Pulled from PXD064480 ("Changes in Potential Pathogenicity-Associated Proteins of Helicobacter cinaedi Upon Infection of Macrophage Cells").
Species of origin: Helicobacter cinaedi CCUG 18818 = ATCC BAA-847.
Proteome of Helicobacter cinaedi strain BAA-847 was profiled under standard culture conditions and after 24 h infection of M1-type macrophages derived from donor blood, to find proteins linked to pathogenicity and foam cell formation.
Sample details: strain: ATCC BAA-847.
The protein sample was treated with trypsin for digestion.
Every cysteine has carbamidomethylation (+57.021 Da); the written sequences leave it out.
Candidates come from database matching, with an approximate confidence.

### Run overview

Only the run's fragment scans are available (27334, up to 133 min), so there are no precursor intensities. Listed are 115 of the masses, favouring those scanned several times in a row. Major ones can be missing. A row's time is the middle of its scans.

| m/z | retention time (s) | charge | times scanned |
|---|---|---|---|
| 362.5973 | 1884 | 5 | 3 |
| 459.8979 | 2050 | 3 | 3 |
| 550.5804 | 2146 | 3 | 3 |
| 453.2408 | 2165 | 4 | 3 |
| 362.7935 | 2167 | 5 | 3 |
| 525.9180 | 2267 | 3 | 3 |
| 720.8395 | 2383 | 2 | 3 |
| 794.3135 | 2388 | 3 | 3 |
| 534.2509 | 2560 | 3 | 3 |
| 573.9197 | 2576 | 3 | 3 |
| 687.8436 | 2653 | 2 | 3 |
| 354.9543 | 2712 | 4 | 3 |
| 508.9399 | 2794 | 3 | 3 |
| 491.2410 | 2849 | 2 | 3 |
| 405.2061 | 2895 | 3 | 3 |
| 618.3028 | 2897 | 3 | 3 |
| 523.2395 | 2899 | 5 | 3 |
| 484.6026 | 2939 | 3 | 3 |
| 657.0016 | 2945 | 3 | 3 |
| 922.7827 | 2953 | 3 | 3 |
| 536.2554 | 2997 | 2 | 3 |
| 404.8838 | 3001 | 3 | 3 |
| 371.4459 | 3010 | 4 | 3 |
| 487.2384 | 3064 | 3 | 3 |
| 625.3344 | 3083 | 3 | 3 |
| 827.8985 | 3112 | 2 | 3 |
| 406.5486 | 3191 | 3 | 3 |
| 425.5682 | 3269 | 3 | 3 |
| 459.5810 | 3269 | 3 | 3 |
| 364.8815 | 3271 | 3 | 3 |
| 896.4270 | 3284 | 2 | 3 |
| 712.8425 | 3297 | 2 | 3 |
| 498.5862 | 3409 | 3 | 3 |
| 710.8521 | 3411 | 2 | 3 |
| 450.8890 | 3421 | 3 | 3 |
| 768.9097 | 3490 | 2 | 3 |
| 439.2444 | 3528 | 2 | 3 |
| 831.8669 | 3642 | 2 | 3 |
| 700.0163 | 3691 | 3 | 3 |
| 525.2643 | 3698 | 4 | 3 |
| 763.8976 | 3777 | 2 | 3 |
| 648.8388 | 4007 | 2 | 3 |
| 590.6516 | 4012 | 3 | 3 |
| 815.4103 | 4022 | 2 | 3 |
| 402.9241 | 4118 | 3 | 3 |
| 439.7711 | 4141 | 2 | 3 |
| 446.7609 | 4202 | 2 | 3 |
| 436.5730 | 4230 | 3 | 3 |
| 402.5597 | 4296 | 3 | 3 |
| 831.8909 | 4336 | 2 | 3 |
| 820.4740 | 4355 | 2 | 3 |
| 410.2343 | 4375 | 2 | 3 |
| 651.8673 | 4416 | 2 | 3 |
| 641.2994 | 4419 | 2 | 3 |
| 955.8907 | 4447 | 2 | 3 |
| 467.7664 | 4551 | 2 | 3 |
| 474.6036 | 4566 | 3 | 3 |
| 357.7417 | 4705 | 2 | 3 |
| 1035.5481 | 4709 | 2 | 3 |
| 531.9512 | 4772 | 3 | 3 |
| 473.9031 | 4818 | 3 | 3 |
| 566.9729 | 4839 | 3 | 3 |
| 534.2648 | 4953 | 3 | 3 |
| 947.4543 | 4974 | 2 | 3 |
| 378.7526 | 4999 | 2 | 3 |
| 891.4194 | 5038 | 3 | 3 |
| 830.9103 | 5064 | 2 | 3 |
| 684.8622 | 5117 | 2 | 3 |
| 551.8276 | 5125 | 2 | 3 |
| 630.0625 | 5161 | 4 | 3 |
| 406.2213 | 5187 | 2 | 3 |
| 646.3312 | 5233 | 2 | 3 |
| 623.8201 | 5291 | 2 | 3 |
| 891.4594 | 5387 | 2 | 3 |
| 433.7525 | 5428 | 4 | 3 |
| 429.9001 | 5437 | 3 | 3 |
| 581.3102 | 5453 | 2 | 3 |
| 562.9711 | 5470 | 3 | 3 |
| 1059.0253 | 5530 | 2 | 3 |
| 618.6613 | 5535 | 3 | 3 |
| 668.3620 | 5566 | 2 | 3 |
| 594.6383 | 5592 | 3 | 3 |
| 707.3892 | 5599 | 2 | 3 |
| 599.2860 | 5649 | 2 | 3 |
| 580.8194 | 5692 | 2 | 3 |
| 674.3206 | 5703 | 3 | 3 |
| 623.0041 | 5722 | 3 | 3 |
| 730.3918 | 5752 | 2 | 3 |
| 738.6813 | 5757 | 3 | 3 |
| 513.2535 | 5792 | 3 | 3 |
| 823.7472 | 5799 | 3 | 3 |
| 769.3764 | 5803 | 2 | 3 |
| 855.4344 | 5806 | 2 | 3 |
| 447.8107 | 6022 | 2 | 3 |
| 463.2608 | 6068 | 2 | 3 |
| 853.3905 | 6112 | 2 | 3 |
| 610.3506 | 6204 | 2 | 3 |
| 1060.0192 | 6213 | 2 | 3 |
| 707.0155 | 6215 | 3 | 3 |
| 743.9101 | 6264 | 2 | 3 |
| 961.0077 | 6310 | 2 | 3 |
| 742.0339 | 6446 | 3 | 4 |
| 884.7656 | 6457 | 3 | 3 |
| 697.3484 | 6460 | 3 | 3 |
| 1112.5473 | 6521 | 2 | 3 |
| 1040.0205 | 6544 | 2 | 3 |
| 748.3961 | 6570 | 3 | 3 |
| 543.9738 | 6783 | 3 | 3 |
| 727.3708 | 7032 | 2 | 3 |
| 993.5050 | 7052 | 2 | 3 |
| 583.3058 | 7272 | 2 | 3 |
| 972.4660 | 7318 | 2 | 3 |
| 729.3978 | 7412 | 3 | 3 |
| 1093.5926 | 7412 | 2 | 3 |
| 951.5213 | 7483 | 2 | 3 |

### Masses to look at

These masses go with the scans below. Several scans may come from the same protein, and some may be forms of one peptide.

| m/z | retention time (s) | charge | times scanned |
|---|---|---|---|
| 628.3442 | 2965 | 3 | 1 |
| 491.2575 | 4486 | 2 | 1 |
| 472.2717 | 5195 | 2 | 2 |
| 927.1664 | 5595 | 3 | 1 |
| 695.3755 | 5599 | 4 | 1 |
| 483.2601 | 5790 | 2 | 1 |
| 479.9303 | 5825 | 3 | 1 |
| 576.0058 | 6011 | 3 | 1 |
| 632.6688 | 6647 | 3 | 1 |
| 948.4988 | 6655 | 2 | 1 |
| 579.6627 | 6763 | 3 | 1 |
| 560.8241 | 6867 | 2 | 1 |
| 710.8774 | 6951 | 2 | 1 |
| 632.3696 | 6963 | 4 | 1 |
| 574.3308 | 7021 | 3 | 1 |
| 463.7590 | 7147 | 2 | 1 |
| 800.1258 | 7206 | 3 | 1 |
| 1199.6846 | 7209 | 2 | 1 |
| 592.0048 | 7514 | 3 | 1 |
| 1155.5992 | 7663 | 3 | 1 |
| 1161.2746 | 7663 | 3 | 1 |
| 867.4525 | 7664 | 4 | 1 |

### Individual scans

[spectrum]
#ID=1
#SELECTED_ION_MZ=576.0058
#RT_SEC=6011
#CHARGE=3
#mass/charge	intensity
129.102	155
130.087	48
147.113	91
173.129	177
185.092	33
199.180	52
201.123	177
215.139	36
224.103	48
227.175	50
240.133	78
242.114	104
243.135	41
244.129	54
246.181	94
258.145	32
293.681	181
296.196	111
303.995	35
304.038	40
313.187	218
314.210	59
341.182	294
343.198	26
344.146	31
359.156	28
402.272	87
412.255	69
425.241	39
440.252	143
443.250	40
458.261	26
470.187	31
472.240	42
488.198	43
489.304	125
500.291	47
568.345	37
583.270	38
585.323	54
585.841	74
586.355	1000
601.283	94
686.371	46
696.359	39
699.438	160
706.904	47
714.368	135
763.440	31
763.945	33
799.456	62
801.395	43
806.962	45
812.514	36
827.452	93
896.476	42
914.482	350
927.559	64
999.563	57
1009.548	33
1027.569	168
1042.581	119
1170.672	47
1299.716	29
Putative peptide: LSILEKDDILPSGVVK (99%)
Ions assigned: 147.113 (y1) | 246.181 (y2) | 173.129 (y3(2+)) | 402.272 (y4) | 489.304 (y5) | 586.355 (y6) | 293.681 (y6(2+)) | 699.438 (y7) | 927.559 (y9) | 1042.581 (y10) | 1170.672 (y11) | 585.841 (y11(2+)) | 1299.716 (y12) | 706.904 (y13(2+)) | 763.440 (y14(2+)) | 806.962 (y15(2+)) | 201.123 (b2) | 314.210 (b3) | 799.456 (b7) | 914.482 (b8) | 1027.569 (b9) | 129.102 (y1-H2O) | 130.087 (y1-NH3) | 568.345 (y6-H2O) | 296.196 (b3-H2O) | 896.476 (b8-H2O) | 1009.548 (b9-H2O) | 185.092 (int. PS) | 199.180 (int. IL-CO) | 215.139 (int. LE-CO) | 224.103 (int. PSG-H2O) | 227.175 (int. IL) | 240.133 (int. EK-H2O) | 242.114 (int. PSG) | 243.135 (int. LE) | 244.129 (int. KD) | 258.145 (int. EK) | 341.182 (int. PSGV) | 343.198 (int. SGVV) | 344.146 (int. DDI) | 359.156 (int. KDD) | 440.252 (int. PSGVV) | 443.250 (int. SILE) | 472.240 (int. KDDI) | 488.198 (int. EKDD) | 763.945 (y14(2+) 13C)

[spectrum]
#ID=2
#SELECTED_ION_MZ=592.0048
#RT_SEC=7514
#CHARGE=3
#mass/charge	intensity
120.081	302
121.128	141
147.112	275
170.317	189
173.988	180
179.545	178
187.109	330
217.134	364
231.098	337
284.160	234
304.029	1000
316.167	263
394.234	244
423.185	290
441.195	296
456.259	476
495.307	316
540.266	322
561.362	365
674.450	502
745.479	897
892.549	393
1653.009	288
Putative peptide: EELSVLNPFALSTLIK (90%)
Ions assigned: 147.112 (y1) | 561.362 (y5) | 674.450 (y6) | 745.479 (y7) | 892.549 (y8) | 495.307 (y9(2+)) | 441.195 (b4-H2O) | 540.266 (b5-H2O) | 231.098 (a2) | 187.109 (int. SV) | 316.167 (int. PFA) | 120.081 (F immonium)

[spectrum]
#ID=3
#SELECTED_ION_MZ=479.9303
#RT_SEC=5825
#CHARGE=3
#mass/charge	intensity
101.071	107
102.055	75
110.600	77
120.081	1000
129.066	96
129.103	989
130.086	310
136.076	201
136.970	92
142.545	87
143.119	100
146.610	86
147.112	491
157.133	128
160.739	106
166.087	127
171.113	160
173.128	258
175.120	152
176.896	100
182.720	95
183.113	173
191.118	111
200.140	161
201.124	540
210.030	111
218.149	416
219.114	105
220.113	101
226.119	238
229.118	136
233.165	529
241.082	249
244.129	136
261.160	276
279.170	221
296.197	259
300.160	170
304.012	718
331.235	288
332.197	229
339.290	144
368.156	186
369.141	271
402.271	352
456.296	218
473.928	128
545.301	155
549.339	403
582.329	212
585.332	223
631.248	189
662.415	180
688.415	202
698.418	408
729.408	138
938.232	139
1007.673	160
Putative peptide: QEQFDKLFALAK (99%)
Ions assigned: 147.112 (y1) | 218.149 (y2) | 331.235 (y3) | 402.271 (y4) | 549.339 (y5) | 662.415 (y6) | 129.103 (y1-H2O) | 130.086 (y1-NH3) | 200.140 (y2-H2O) | 201.124 (y2-NH3) | 582.329 (y10-NH3(2+)) | 241.082 (b2-NH3) | 368.156 (b3-H2O) | 369.141 (b3-NH3) | 101.071 (a1) | 473.928 (precursor-H2O(3+)) | 332.197 (int. LFA) | 102.055 (E immonium) | 120.081 (F immonium)

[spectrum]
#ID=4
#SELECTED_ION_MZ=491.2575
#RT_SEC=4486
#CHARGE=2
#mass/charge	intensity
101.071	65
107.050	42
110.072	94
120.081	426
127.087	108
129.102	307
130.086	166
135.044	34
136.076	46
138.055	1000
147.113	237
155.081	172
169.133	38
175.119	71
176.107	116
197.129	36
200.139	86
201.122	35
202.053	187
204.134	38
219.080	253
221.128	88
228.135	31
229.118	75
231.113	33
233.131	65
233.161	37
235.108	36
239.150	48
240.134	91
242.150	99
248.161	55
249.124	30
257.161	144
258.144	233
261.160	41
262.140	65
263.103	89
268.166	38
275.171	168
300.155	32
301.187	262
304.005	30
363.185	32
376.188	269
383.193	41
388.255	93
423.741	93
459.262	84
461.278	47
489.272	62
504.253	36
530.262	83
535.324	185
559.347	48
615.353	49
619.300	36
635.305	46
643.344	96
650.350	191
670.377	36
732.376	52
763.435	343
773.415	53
Putative peptide: AM[Oxidation]LDFLQK (99%)
Ions assigned: 147.113 (y1) | 275.171 (y2) | 388.255 (y3) | 535.324 (y4) | 268.166 (y4(2+)) | 650.350 (y5) | 763.435 (y6) | 219.080 (b2) | 129.102 (y1-H2O) | 130.086 (y1-NH3) | 257.161 (y2-H2O) | 258.144 (y2-NH3) | 155.081 (b2-CH4SO) | 383.193 (b4-CH4SO) | 530.262 (b5-CH4SO) | 643.344 (b6-CH4SO) | 376.188 (int. LDF) | 489.272 (int. LDFL) | 101.071 (Q immonium) | 120.081 (F immonium)

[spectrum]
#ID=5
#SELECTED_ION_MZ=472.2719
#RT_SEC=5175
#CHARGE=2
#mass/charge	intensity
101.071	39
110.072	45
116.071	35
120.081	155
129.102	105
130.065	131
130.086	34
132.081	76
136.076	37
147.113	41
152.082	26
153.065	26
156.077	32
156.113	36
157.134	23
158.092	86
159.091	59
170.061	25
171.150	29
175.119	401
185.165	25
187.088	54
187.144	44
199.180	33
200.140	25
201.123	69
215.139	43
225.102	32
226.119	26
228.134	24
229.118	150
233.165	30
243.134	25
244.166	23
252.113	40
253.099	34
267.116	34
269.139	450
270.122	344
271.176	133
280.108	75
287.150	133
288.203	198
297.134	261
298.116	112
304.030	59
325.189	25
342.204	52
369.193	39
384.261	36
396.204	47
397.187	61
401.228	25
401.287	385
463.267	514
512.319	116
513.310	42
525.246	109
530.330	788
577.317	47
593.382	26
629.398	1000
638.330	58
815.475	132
Putative peptide: QWVEILR (99%)
Ions assigned: 175.119 (y1) | 288.203 (y2) | 401.287 (y3) | 530.330 (y4) | 629.398 (y5) | 815.475 (y6) | 158.092 (y1-NH3) | 271.176 (y2-NH3) | 384.261 (y3-NH3) | 512.319 (y4-H2O) | 297.134 (b2-H2O) | 298.116 (b2-NH3) | 396.204 (b3-H2O) | 397.187 (b3-NH3) | 525.246 (b4-H2O) | 638.330 (b5-H2O) | 101.071 (a1) | 287.150 (a2) | 463.267 (precursor-H2O(2+)) | 201.123 (int. VE-CO) | 215.139 (int. EI-CO) | 229.118 (int. VE) | 243.134 (int. EI) | 342.204 (int. VEI) | 159.091 (W immonium)

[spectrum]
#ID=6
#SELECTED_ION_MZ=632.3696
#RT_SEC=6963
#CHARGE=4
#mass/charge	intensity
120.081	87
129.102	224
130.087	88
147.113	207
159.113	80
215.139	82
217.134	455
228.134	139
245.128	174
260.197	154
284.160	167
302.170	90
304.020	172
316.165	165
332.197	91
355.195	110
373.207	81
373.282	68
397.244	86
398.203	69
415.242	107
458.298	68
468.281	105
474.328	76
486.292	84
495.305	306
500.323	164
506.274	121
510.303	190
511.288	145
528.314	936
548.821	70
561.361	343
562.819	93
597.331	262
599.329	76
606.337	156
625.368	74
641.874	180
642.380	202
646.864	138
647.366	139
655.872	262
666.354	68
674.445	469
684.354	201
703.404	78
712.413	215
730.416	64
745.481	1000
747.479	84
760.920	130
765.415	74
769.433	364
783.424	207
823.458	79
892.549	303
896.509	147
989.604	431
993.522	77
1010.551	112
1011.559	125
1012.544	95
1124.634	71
Against scan 2, this peptide measures about 752.46 Da heavier. The peaks in common include that scan's y1, y5, y6, y7, y8 and y9(2+).
Putative peptide: KGTQIPKEELSVLNPFALSTLIK (99%)
Ions assigned: 147.113 (y1) | 260.197 (y2) | 373.282 (y3) | 474.328 (y4) | 561.361 (y5) | 674.445 (y6) | 745.481 (y7) | 892.549 (y8) | 989.604 (y9) | 495.305 (y9(2+)) | 528.314 (b5) | 625.368 (b6) | 506.274 (b9(2+)) | 1124.634 (b10) | 562.819 (b10(2+)) | 606.337 (b11(2+)) | 655.872 (b12(2+)) | 712.413 (b13(2+)) | 769.433 (b14(2+)) | 129.102 (y1-H2O) | 130.087 (y1-NH3) | 398.203 (b4-NH3) | 510.303 (b5-H2O) | 511.288 (b5-NH3) | 597.331 (b11-H2O(2+)) | 646.864 (b12-H2O(2+)) | 703.404 (b13-H2O(2+)) | 760.920 (b14-NH3(2+)) | 500.323 (a5) | 215.139 (int. TL) | 217.134 (int. PF-CO) | 228.134 (int. LN) | 245.128 (int. PF) | 284.160 (int. LST-H2O) | 302.170 (int. LST) | 316.165 (int. PFA) | 332.197 (int. FAL) | 355.195 (int. PKE) | 373.207 (int. ALST) | 468.281 (int. IPKE) | 684.354 (int. PKEELS) | 120.081 (F immonium) | 647.366 (b12-H2O(2+) 13C)

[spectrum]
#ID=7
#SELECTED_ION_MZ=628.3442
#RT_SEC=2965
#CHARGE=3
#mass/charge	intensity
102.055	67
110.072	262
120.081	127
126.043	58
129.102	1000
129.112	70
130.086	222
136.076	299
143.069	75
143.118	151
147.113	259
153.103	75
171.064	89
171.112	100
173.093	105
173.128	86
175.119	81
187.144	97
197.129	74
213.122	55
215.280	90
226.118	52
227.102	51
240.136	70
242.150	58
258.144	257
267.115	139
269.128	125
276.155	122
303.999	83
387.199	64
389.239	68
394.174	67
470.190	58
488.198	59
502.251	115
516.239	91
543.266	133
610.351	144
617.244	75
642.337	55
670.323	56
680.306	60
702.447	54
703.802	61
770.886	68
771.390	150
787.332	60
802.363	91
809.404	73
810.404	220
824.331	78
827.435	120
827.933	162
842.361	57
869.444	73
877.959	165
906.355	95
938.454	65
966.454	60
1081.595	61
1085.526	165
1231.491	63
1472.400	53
Putative peptide: KTLGEEHEEKLSILEK (90%)
Ions assigned: 147.113 (y1) | 276.155 (y2) | 389.239 (y3) | 770.886 (y13(2+)) | 827.435 (y14(2+)) | 877.959 (y15(2+)) | 129.102 (y1-H2O) | 130.086 (y1-NH3) | 258.144 (y2-H2O) | 869.444 (y15-NH3(2+)) | 213.122 (b2-NH3) | 102.055 (E immonium) | 110.072 (H immonium) | 827.933 (y14(2+) 13C)

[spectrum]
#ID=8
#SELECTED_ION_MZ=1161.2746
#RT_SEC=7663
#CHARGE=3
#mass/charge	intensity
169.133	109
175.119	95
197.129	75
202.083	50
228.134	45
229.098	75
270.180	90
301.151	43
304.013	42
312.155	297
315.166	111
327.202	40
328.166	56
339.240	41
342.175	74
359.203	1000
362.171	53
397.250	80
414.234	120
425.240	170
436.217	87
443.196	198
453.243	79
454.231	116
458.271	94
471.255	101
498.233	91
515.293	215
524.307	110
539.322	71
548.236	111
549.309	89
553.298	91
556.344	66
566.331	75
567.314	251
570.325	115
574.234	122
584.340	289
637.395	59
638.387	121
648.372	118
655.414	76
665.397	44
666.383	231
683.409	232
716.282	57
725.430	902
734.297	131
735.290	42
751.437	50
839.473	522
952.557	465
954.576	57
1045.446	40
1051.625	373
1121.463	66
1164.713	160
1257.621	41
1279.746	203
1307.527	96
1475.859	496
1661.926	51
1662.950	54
Putative peptide: GIVSNIVPMVDM[Oxidation]PYTADGEPVDIVLNPLGVPSR picked at isotope +1 (45%); GIVSNIVPM[Oxidation]VDMPYTADGEPVDIVLNPLGVPSR picked at isotope +1 (45%)
Localization is not certain.
Ions assigned, taking the likeliest candidate: 175.119 (y1) | 359.203 (y3) | 458.271 (y4) | 515.293 (y5) | 725.430 (y7) | 839.473 (y8) | 952.557 (y9) | 1051.625 (y10) | 1164.713 (y11) | 1279.746 (y12) | 1475.859 (y14) | 1661.926 (y16) | 270.180 (b3) | 471.255 (b5) | 584.340 (b6) | 683.409 (b7) | 342.175 (y3-NH3) | 453.243 (b5-H2O) | 454.231 (b5-NH3) | 566.331 (b6-H2O) | 567.314 (b6-NH3) | 665.397 (b7-H2O) | 666.383 (b7-NH3) | 556.344 (a6) | 655.414 (a7) | 169.133 (int. VP-CO) | 197.129 (int. VP) | 202.083 (int. SN) | 228.134 (int. NI) | 229.098 (int. PM) | 301.151 (int. VSN) | 312.155 (int. PVD) | 315.166 (int. SNI) | 327.202 (int. NIV) | 328.166 (int. VPM) | 362.171 (int. PYT) | 414.234 (int. IVSN) | 425.240 (int. PVDI) | 443.196 (int. PMVD) | 524.307 (int. PVDIV) | 548.236 (int. PYTAD) | 637.395 (int. PVDIVL)

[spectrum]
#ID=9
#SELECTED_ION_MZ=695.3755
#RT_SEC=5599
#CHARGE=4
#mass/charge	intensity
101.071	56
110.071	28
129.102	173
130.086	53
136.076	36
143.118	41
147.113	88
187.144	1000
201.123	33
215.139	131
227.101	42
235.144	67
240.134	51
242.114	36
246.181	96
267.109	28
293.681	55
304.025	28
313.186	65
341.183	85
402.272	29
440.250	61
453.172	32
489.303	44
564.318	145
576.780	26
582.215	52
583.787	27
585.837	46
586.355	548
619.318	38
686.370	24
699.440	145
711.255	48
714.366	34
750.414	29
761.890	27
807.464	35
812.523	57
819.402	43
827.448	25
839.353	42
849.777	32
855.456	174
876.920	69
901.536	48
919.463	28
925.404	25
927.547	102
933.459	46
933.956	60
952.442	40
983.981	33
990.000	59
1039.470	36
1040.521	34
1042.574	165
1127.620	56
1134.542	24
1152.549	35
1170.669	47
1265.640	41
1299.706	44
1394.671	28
Against scan 1, the neutral mass is about 1052.48 Da heavier. Recurring here: scan 1's y6, y6(2+), y7, y9, y10, y11, y11(2+) and y12.
Putative peptide: TLGEEHEEKLSILEKDDILPSGVVK (99%)
Ions assigned: 147.113 (y1) | 246.181 (y2) | 402.272 (y4) | 489.303 (y5) | 586.355 (y6) | 293.681 (y6(2+)) | 699.440 (y7) | 812.523 (y8) | 927.547 (y9) | 1042.574 (y10) | 1170.669 (y11) | 585.837 (y11(2+)) | 1299.706 (y12) | 750.414 (y20(3+)) | 855.456 (y23(3+)) | 215.139 (b2) | 583.787 (b10(2+)) | 983.981 (b17(2+)) | 1040.521 (b18(2+)) | 129.102 (y1-H2O) | 130.086 (y1-NH3) | 187.144 (a2) | 201.123 (int. LS) | 242.114 (int. PSG) | 267.109 (int. EH) | 341.183 (int. PSGV) | 440.250 (int. PSGVV) | 453.172 (int. GEEH) | 110.071 (H immonium)

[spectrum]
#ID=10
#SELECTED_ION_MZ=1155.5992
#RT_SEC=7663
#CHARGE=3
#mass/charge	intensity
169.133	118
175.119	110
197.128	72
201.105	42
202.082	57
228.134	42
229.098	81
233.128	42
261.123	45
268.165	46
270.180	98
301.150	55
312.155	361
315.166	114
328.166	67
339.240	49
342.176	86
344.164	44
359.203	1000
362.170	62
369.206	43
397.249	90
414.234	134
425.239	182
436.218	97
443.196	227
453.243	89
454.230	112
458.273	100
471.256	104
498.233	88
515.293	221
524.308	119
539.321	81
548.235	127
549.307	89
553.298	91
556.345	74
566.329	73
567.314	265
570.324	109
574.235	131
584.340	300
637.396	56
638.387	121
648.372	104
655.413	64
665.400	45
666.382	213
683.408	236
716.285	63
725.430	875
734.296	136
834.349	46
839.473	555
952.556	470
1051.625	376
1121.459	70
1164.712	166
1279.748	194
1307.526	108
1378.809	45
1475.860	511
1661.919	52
Putative peptide: GIVSNIVPMVDMPYTADGEPVDIVLNPLGVPSR (99%)
Ions assigned: 175.119 (y1) | 359.203 (y3) | 458.273 (y4) | 515.293 (y5) | 725.430 (y7) | 839.473 (y8) | 952.556 (y9) | 1051.625 (y10) | 1164.712 (y11) | 1378.809 (y13) | 1475.860 (y14) | 1661.919 (y16) | 270.180 (b3) | 471.256 (b5) | 584.340 (b6) | 683.408 (b7) | 342.176 (y3-NH3) | 453.243 (b5-H2O) | 454.230 (b5-NH3) | 566.329 (b6-H2O) | 567.314 (b6-NH3) | 665.400 (b7-H2O) | 666.382 (b7-NH3) | 556.345 (a6) | 655.413 (a7) | 169.133 (int. VP-CO) | 197.128 (int. VP) | 201.105 (int. PM-CO) | 202.082 (int. SN) | 228.134 (int. NI) | 229.098 (int. PM) | 233.128 (int. PY-CO) | 261.123 (int. PY) | 268.165 (int. PLG) | 301.150 (int. VSN) | 312.155 (int. PVD) | 315.166 (int. SNI) | 328.166 (int. VPM) | 362.170 (int. PYT) | 414.234 (int. IVSN) | 425.239 (int. PVDI) | 443.196 (int. PMVD) | 524.308 (int. PVDIV) | 548.235 (int. PYTAD) | 574.235 (int. PMVDM) | 637.396 (int. PVDIVL)

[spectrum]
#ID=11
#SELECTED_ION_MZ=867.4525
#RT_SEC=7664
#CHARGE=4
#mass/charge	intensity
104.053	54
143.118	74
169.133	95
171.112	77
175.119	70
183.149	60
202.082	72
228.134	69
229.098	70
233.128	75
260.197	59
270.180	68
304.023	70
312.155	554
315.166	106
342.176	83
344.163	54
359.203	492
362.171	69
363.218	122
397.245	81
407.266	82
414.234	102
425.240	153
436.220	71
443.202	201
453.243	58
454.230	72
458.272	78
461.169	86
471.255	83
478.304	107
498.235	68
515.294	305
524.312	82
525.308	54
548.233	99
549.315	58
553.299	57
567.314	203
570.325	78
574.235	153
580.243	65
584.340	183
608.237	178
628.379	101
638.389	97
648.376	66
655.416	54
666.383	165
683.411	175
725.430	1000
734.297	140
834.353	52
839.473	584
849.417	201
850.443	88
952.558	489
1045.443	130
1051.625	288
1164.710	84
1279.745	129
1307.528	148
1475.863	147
Putative peptide: GIVSNIVPMVDMPYTADGEPVDIVLNPLGVPSR picked at isotope +2 (99%)
Ions assigned: 175.119 (y1) | 359.203 (y3) | 458.272 (y4) | 515.294 (y5) | 628.379 (y6) | 725.430 (y7) | 363.218 (y7(2+)) | 839.473 (y8) | 952.558 (y9) | 1051.625 (y10) | 1164.710 (y11) | 1279.745 (y12) | 1475.863 (y14) | 171.112 (b2) | 270.180 (b3) | 471.255 (b5) | 584.340 (b6) | 683.411 (b7) | 342.176 (y3-NH3) | 453.243 (b5-H2O) | 454.230 (b5-NH3) | 567.314 (b6-NH3) | 666.383 (b7-NH3) | 143.118 (a2) | 655.416 (a7) | 202.082 (int. SN) | 228.134 (int. NI) | 312.155 (int. PVD) | 315.166 (int. SNI) | 344.163 (int. PYT-H2O) | 362.171 (int. PYT) | 414.234 (int. IVSN) | 425.240 (int. PVDI) | 548.233 (int. PYTAD) | 574.235 (int. PMVDM) | 104.053 (M immonium)

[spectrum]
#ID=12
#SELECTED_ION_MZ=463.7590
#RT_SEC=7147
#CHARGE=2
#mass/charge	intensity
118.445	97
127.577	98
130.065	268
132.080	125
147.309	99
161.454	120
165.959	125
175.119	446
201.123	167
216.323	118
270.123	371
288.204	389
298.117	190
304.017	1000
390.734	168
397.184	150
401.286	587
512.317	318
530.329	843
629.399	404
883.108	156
Compared with scan 5, the neutral mass is about 17.03 Da lighter. Recurring here: scan 5's y1, y2, y3, y4 and y5.
Putative peptide: [Gln->pyro-Glu]-QWVEILR (99%)
Ions assigned: 175.119 (y1) | 288.204 (y2) | 401.286 (y3) | 530.329 (y4) | 629.399 (y5) | 298.117 (b2) | 397.184 (b3) | 512.317 (y4-H2O) | 270.123 (a2)

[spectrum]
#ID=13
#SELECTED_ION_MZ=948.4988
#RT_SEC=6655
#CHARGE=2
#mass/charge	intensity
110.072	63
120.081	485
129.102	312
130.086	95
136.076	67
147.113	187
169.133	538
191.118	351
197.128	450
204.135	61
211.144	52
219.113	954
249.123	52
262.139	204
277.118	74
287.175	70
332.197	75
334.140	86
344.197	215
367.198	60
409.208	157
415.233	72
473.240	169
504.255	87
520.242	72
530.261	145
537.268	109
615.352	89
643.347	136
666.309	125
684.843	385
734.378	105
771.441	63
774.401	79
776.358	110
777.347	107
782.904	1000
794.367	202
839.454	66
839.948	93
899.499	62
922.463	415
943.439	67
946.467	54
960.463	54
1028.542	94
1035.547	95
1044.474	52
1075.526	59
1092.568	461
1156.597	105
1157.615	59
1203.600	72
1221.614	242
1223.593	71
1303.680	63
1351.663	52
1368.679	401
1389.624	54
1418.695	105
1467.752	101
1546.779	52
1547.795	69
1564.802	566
Putative peptide: FAIPVFEGIKQEQFDK (99%)
Ions assigned: 147.113 (y1) | 262.139 (y2) | 409.208 (y3) | 537.268 (y4) | 666.309 (y5) | 794.367 (y6) | 922.463 (y7) | 1035.547 (y8) | 1092.568 (y9) | 1221.614 (y10) | 1368.679 (y11) | 684.843 (y11(2+)) | 1467.752 (y12) | 734.378 (y12(2+)) | 1564.802 (y13) | 782.904 (y13(2+)) | 839.454 (y14(2+)) | 219.113 (b2) | 332.197 (b3) | 129.102 (y1-H2O) | 130.086 (y1-NH3) | 520.242 (y4-NH3) | 776.358 (y6-H2O) | 777.347 (y6-NH3) | 1203.600 (y10-H2O) | 1351.663 (y11-NH3) | 1546.779 (y13-H2O) | 191.118 (a2) | 169.133 (int. PV-CO) | 197.128 (int. PV) | 211.144 (int. IP) | 249.123 (int. FE-CO) | 277.118 (int. FE) | 334.140 (int. FEG) | 344.197 (int. PVF) | 473.240 (int. PVFE) | 530.261 (int. PVFEG) | 643.347 (int. PVFEGI) | 120.081 (F immonium) | 839.948 (y14(2+) 13C) | 1547.795 (y13-H2O 13C)

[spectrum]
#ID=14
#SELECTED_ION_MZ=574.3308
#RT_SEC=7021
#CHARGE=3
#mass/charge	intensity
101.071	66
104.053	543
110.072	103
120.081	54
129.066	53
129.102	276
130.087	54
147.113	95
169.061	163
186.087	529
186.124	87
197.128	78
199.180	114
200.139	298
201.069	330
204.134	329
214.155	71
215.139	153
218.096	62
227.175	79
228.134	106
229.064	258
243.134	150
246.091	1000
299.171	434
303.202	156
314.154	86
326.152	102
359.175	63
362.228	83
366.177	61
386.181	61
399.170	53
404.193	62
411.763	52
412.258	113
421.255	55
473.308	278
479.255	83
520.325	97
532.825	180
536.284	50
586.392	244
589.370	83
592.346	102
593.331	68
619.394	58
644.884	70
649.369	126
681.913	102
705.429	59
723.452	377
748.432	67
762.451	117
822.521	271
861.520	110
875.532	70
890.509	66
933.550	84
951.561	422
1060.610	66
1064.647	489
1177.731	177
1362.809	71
Putative peptide: MNIGQILEVHLGLVGK (99%)
Ions assigned: 147.113 (y1) | 204.134 (y2) | 303.202 (y3) | 473.308 (y5) | 586.392 (y6) | 723.452 (y7) | 362.228 (y7(2+)) | 822.521 (y8) | 411.763 (y8(2+)) | 951.561 (y9) | 1064.647 (y10) | 532.825 (y10(2+)) | 1177.731 (y11) | 589.370 (y11(2+)) | 1362.809 (y13) | 681.913 (y13(2+)) | 246.091 (b2) | 359.175 (b3) | 129.102 (y1-H2O) | 130.087 (y1-NH3) | 186.124 (y2-H2O) | 933.550 (y9-H2O) | 644.884 (y12-NH3(2+)) | 229.064 (b2-NH3) | 399.170 (b4-NH3) | 218.096 (a2) | 186.087 (int. GQ) | 199.180 (int. IL-CO) | 200.139 (int. NI-CO) | 215.139 (int. LE-CO) | 227.175 (int. IL) | 228.134 (int. NI) | 243.134 (int. LE) | 299.171 (int. IGQ) | 366.177 (int. EVH) | 412.258 (int. IGQI) | 421.255 (int. HLGL) | 101.071 (Q immonium) | 104.053 (M immonium) | 110.072 (H immonium)

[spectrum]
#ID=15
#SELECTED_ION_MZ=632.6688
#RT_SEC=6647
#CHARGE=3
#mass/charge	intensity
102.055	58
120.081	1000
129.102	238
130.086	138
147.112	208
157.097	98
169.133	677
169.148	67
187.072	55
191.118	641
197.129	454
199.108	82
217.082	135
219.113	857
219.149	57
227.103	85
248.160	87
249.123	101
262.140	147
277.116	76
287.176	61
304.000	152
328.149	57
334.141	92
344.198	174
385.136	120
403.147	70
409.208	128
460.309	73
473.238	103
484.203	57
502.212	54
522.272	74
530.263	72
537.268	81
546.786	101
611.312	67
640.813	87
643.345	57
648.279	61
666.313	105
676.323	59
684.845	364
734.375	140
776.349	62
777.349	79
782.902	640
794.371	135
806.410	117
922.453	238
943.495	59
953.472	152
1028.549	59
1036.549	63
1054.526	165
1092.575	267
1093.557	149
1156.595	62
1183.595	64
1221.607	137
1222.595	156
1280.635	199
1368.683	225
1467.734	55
Same neutral mass as scan 13, in a different charge state and at about the same time. Recurring here: scan 13's y7, y9, y10, y11, y11(2+), y12, y12(2+) and y13(2+).
Putative peptide: FAIPVFEGIKQEQFDK (99%)
Ions assigned: 147.112 (y1) | 262.140 (y2) | 409.208 (y3) | 537.268 (y4) | 666.313 (y5) | 794.371 (y6) | 922.453 (y7) | 1092.575 (y9) | 546.786 (y9(2+)) | 1221.607 (y10) | 611.312 (y10(2+)) | 1368.683 (y11) | 684.845 (y11(2+)) | 1467.734 (y12) | 734.375 (y12(2+)) | 782.902 (y13(2+)) | 522.272 (y13(3+)) | 219.113 (b2) | 129.102 (y1-H2O) | 130.086 (y1-NH3) | 776.349 (y6-H2O) | 777.349 (y6-NH3) | 676.323 (y11-NH3(2+)) | 191.118 (a2) | 169.133 (int. PV-CO) | 187.072 (int. EG) | 197.129 (int. PV) | 249.123 (int. FE-CO) | 277.116 (int. FE) | 334.141 (int. FEG) | 344.198 (int. PVF) | 473.238 (int. PVFE) | 530.263 (int. PVFEG) | 643.345 (int. PVFEGI) | 102.055 (E immonium) | 120.081 (F immonium)

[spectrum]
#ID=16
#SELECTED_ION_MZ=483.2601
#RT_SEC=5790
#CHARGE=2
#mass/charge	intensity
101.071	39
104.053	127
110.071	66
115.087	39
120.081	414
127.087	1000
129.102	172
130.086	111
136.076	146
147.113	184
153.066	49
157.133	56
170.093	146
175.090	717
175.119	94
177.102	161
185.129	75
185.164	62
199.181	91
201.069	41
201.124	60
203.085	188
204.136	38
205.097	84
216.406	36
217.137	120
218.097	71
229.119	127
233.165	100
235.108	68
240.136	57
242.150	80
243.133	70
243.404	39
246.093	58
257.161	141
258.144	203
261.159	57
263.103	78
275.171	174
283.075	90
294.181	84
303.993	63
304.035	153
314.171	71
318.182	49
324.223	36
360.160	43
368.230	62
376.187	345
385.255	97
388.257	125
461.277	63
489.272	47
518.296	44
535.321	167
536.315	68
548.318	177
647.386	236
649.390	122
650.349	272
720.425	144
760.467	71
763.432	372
Compared with scan 4, this peptide measures about 15.99 Da lighter. The peaks in common include that scan's y1, y2, y3, y4, y5 and y6. Moved by the same mass: scan 4's b2 to 203.085.
Putative peptide: AMLDFLQK (99%)
Ions assigned: 147.113 (y1) | 275.171 (y2) | 388.257 (y3) | 535.321 (y4) | 650.349 (y5) | 763.432 (y6) | 203.085 (b2) | 129.102 (y1-H2O) | 130.086 (y1-NH3) | 257.161 (y2-H2O) | 258.144 (y2-NH3) | 518.296 (y4-NH3) | 175.090 (a2) | 360.160 (int. MLD) | 376.187 (int. LDF) | 489.272 (int. LDFL) | 101.071 (Q immonium) | 104.053 (M immonium) | 120.081 (F immonium)

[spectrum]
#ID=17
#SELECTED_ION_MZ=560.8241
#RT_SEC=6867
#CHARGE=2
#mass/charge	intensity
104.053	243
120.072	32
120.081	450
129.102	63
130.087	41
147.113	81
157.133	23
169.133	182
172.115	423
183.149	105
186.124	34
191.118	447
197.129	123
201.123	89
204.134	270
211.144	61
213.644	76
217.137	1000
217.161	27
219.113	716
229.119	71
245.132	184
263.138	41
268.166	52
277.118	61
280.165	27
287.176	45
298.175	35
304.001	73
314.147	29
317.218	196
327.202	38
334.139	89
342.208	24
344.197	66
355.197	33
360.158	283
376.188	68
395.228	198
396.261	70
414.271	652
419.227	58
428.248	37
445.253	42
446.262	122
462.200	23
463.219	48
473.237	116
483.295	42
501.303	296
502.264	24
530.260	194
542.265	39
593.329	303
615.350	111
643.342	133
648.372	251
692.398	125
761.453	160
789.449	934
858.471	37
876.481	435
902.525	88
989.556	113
Relative to scan 13, this peptide measures about 775.35 Da lighter. Recurring here: that scan's b2 and y1. Moved by the same mass: that scan's y9 to 317.218 (y3 here), y10 to 446.262 (y4 here), y11 to 593.329 (y5 here), y12 to 692.398 (y6 here), y13 to 789.449 (y7 here).
Putative peptide: FAIPVFEGIK (98%)
Ions assigned: 147.113 (y1) | 317.218 (y3) | 446.262 (y4) | 593.329 (y5) | 692.398 (y6) | 789.449 (y7) | 395.228 (y7(2+)) | 219.113 (b2) | 129.102 (y1-H2O) | 130.087 (y1-NH3) | 428.248 (y4-H2O) | 191.118 (a2) | 334.139 (int. FEG) | 344.197 (int. PVF) | 376.188 (int. VFE) | 473.237 (int. PVFE) | 530.260 (int. PVFEG) | 643.342 (int. PVFEGI) | 120.081 (F immonium)

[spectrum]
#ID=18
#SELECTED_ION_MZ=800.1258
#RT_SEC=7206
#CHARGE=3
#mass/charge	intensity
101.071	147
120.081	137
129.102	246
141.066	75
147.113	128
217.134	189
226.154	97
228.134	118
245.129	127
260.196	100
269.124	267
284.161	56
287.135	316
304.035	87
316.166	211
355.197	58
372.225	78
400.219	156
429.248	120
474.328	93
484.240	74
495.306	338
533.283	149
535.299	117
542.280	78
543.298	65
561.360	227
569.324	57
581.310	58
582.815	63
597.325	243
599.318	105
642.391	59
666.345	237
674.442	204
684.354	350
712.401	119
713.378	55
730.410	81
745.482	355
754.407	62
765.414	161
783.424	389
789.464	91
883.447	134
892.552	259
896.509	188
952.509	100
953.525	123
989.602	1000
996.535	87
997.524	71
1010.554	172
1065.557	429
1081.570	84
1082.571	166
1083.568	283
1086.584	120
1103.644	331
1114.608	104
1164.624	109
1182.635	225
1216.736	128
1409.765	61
Against scan 6, the neutral mass is about 128.09 Da lighter. Recurring here: scan 6's y2, y4, y5, y6, y7, y8, y9 and y9(2+). Moved by the same mass: that scan's b5 to 400.219 (b4 here), b10 to 996.535 (b9 here).
Putative peptide: GTQIPKEELSVLNPFALSTLIK (99%)
Ions assigned: 147.113 (y1) | 260.196 (y2) | 474.328 (y4) | 561.360 (y5) | 674.442 (y6) | 745.482 (y7) | 892.552 (y8) | 989.602 (y9) | 495.306 (y9(2+)) | 1103.644 (y10) | 1216.736 (y11) | 287.135 (b3) | 400.219 (b4) | 754.407 (b7) | 883.447 (b8) | 996.535 (b9) | 1083.568 (b10) | 1182.635 (b11) | 1409.765 (b13) | 129.102 (y1-H2O) | 141.066 (b2-H2O) | 269.124 (b3-H2O) | 1065.557 (b10-H2O) | 533.283 (b10-H2O(2+)) | 1164.624 (b11-H2O) | 582.815 (b11-H2O(2+)) | 372.225 (a4) | 217.134 (int. PF-CO) | 226.154 (int. PK) | 228.134 (int. LN) | 245.129 (int. PF) | 316.166 (int. PFA) | 355.197 (int. PKE) | 429.248 (int. PFAL) | 484.240 (int. PKEE) | 597.325 (int. PKEEL) | 684.354 (int. PKEELS) | 101.071 (Q immonium) | 120.081 (F immonium)

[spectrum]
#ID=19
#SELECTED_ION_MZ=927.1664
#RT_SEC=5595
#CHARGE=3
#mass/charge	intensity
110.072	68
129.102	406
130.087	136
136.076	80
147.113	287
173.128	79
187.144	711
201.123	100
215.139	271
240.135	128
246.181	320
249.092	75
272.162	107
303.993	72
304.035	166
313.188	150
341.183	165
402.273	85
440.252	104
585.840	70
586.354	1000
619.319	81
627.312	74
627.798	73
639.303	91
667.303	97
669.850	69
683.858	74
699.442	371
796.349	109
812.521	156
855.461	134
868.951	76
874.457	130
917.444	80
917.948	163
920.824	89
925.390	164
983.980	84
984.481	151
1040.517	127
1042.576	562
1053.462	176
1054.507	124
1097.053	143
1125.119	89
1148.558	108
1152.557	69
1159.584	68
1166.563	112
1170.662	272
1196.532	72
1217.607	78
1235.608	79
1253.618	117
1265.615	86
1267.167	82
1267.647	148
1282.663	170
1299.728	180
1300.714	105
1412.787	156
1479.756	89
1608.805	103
Putative peptide: TLGEEHEEKLSILEKDDILPSGVVK picked at isotope +1 (99%)
Ions assigned: 147.113 (y1) | 246.181 (y2) | 173.128 (y3(2+)) | 402.273 (y4) | 586.354 (y6) | 699.442 (y7) | 812.521 (y8) | 1042.576 (y10) | 1170.662 (y11) | 585.840 (y11(2+)) | 1299.728 (y12) | 1412.787 (y13) | 1125.119 (y20(2+)) | 1282.663 (y23(2+)) | 215.139 (b2) | 272.162 (b3) | 667.303 (b6) | 796.349 (b7) | 925.390 (b8) | 1166.563 (b10) | 1253.618 (b11) | 627.312 (b11(2+)) | 683.858 (b12(2+)) | 1479.756 (b13) | 1608.805 (b14) | 868.951 (b15(2+)) | 983.980 (b17(2+)) | 1040.517 (b18(2+)) | 1097.053 (b19(2+)) | 1217.607 (b22(2+)) | 1267.167 (b23(2+)) | 129.102 (y1-H2O) | 130.087 (y1-NH3) | 1148.558 (b10-H2O) | 1235.608 (b11-H2O) | 917.948 (b16-NH3(2+)) | 187.144 (a2) | 920.824 (precursor-H2O(3+)) | 201.123 (int. LS) | 341.183 (int. PSGV) | 440.252 (int. PSGVV) | 110.072 (H immonium) | 984.481 (b17(2+) 13C)

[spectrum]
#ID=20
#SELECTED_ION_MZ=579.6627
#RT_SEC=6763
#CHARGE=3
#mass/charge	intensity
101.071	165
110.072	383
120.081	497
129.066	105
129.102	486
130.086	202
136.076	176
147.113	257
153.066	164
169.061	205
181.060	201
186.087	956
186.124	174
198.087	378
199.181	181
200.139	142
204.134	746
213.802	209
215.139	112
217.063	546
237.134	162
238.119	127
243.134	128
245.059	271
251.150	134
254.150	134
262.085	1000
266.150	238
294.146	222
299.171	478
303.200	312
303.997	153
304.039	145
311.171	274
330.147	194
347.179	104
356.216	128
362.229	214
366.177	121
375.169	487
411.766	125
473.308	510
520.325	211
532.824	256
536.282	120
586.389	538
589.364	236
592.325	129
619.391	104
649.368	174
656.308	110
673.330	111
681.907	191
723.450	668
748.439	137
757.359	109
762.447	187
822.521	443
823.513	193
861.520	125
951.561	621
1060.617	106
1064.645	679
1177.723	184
Compared with scan 14, this peptide measures about 16.00 Da heavier. The peaks in common include scan 14's y8, y8(2+), y9, y10, y10(2+), y11, y11(2+) and y13(2+). Moved by the same mass: scan 14's b2 to 262.085, b3 to 375.169.
Putative peptide: M[Oxidation]NIGQILEVHLGLVGK (99%)
Ions assigned: 147.113 (y1) | 204.134 (y2) | 303.200 (y3) | 473.308 (y5) | 586.389 (y6) | 723.450 (y7) | 362.229 (y7(2+)) | 822.521 (y8) | 411.766 (y8(2+)) | 951.561 (y9) | 1064.645 (y10) | 532.824 (y10(2+)) | 1177.723 (y11) | 589.364 (y11(2+)) | 681.907 (y13(2+)) | 262.085 (b2) | 375.169 (b3) | 673.330 (b6) | 129.102 (y1-H2O) | 130.086 (y1-NH3) | 186.124 (y2-H2O) | 198.087 (b2-CH4SO) | 245.059 (b2-NH3) | 311.171 (b3-CH4SO) | 656.308 (b6-NH3) | 186.087 (int. GQ) | 215.139 (int. LE-CO) | 237.134 (int. VH) | 243.134 (int. LE) | 251.150 (int. HL) | 299.171 (int. IGQ) | 356.216 (int. ILE) | 366.177 (int. EVH) | 101.071 (Q immonium) | 110.072 (H immonium)

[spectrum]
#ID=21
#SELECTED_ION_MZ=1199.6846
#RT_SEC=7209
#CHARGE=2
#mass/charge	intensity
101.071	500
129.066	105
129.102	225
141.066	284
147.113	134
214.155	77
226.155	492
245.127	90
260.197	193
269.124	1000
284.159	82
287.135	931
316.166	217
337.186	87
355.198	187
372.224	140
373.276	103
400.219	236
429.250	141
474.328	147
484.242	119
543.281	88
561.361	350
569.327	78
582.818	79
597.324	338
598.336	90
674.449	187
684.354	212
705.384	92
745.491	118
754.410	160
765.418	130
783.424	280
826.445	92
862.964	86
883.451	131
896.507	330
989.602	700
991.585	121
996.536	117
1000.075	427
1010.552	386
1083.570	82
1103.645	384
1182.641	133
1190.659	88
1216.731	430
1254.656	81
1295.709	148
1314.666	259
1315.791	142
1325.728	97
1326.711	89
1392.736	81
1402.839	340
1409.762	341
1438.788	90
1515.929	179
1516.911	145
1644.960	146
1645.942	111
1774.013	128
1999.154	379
Same neutral mass as scan 18, at another charge and at about the same time. Shared peaks include that scan's y1, y2, y4, y5, y6, y9, y10 and y11.
Putative peptide: GTQIPKEELSVLNPFALSTLIK (99%)
Ions assigned: 147.113 (y1) | 260.197 (y2) | 373.276 (y3) | 474.328 (y4) | 561.361 (y5) | 674.449 (y6) | 989.602 (y9) | 1103.645 (y10) | 1216.731 (y11) | 1315.791 (y12) | 1402.839 (y13) | 1644.960 (y15) | 1774.013 (y16) | 1999.154 (y18) | 1000.075 (y18(2+)) | 287.135 (b3) | 400.219 (b4) | 754.410 (b7) | 883.451 (b8) | 996.536 (b9) | 1083.570 (b10) | 1182.641 (b11) | 1295.709 (b12) | 1409.762 (b13) | 705.384 (b13(2+)) | 862.964 (b16(2+)) | 129.102 (y1-H2O) | 141.066 (b2-H2O) | 269.124 (b3-H2O) | 582.818 (b11-H2O(2+)) | 1392.736 (b13-NH3) | 372.224 (a4) | 226.155 (int. PK) | 245.127 (int. PF) | 316.166 (int. PFA) | 337.186 (int. PKE-H2O) | 355.198 (int. PKE) | 429.250 (int. PFAL) | 484.242 (int. PKEE) | 597.324 (int. PKEEL) | 684.354 (int. PKEELS) | 101.071 (Q immonium)

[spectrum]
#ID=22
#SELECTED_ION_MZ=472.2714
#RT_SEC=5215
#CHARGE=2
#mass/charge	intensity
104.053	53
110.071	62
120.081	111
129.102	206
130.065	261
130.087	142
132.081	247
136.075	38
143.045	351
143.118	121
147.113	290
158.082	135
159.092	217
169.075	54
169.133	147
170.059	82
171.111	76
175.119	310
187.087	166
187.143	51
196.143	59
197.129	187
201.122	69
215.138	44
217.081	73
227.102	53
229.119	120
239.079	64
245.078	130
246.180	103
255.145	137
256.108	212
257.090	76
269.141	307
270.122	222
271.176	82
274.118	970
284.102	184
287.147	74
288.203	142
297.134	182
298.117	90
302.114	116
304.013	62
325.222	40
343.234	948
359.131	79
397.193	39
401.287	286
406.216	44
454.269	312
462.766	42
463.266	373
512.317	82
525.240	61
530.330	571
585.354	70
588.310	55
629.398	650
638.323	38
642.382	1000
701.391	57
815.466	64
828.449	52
The same precursor as scan 5. Recurring here: scan 5's y1, y2, y3, y4 and y5.
Putative peptide: QWVEILR (99%)
Ions assigned: 175.119 (y1) | 288.203 (y2) | 401.287 (y3) | 530.330 (y4) | 629.398 (y5) | 271.176 (y2-NH3) | 512.317 (y4-H2O) | 297.134 (b2-H2O) | 298.117 (b2-NH3) | 525.240 (b4-H2O) | 638.323 (b5-H2O) | 287.147 (a2) | 463.266 (precursor-H2O(2+)) | 159.092 (W immonium)

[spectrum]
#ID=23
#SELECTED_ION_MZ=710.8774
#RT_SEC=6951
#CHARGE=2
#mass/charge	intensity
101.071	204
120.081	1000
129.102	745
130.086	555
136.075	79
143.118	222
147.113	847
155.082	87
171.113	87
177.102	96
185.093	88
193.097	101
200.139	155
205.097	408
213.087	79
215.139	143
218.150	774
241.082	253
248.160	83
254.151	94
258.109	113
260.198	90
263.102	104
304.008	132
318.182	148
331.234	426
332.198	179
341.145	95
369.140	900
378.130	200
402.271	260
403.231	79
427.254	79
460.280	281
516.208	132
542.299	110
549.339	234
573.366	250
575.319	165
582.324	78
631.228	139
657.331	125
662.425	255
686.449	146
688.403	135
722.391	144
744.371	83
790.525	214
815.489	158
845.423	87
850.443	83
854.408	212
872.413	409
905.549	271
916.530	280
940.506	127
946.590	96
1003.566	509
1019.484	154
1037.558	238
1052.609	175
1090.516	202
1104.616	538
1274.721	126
Compared with scan 3, this peptide measures about 17.03 Da lighter. Shared peaks include that scan's y1, y2, y3, y4, y5 and y6.
Putative peptide: [Gln->pyro-Glu]-QEQFDKLFALAK (99%)
Ions assigned: 147.113 (y1) | 218.150 (y2) | 331.234 (y3) | 402.271 (y4) | 549.339 (y5) | 662.425 (y6) | 790.525 (y7) | 905.549 (y8) | 1052.609 (y9) | 241.082 (b2) | 369.140 (b3) | 516.208 (b4) | 872.413 (b7) | 1019.484 (b8) | 1090.516 (b9) | 129.102 (y1-H2O) | 130.086 (y1-NH3) | 200.139 (y2-H2O) | 582.324 (y10-NH3(2+)) | 854.408 (b7-H2O) | 213.087 (a2) | 341.145 (a3) | 258.109 (int. EQ) | 263.102 (int. FD) | 332.198 (int. LFA) | 403.231 (int. FALA) | 101.071 (Q immonium) | 120.081 (F immonium)

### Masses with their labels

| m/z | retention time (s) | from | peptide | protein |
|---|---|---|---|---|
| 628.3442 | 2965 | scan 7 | KTLGEEHEEKLSILEK | rpoB |
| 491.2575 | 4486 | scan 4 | AM[Oxidation]LDFLQK | rpoB |
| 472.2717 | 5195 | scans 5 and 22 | QWVEILR | rpoB |
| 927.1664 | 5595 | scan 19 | TLGEEHEEKLSILEKDDILPSGVVK picked at isotope +1 | rpoB |
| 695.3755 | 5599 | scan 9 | TLGEEHEEKLSILEKDDILPSGVVK | rpoB |
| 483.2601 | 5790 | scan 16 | AMLDFLQK | rpoB |
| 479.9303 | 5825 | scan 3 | QEQFDKLFALAK | rpoB |
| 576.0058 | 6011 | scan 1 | LSILEKDDILPSGVVK | rpoB |
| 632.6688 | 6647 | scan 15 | FAIPVFEGIKQEQFDK | rpoB |
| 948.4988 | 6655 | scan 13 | FAIPVFEGIKQEQFDK | rpoB |
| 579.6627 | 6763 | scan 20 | M[Oxidation]NIGQILEVHLGLVGK | rpoB |
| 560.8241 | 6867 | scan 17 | FAIPVFEGIK | rpoB |
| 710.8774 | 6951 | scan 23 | [Gln->pyro-Glu]-QEQFDKLFALAK | rpoB |
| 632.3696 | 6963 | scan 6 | KGTQIPKEELSVLNPFALSTLIK | rpoB |
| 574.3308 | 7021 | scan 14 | MNIGQILEVHLGLVGK | rpoB |
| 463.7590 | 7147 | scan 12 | [Gln->pyro-Glu]-QWVEILR | rpoB |
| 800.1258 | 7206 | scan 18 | GTQIPKEELSVLNPFALSTLIK | rpoB |
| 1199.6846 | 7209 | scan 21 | GTQIPKEELSVLNPFALSTLIK | rpoB |
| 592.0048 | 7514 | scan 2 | EELSVLNPFALSTLIK | rpoB |
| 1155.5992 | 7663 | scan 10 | GIVSNIVPMVDMPYTADGEPVDIVLNPLGVPSR | rpoB |
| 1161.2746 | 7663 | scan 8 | GIVSNIVPMVDM[Oxidation]PYTADGEPVDIVLNPLGVPSR picked at isotope +1 (site uncertain) | rpoB |
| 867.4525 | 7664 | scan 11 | GIVSNIVPMVDMPYTADGEPVDIVLNPLGVPSR picked at isotope +2 | rpoB |

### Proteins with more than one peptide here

- Scans 1, 2, 3, 4, 5, 6, 7, 8, 9, 10, 11, 12, 13, 14, 15, 16, 17, 18, 19, 20, 21, 22 and 23: 13 peptides of Multifunctional fusion protein (rpoB, A0ABN0B7Z4). These scans cover residues 1008-1030, 1052-1077, 1103-1151, 1167-1173, 1189-1196 and 1215-1236 of its 2891 residues.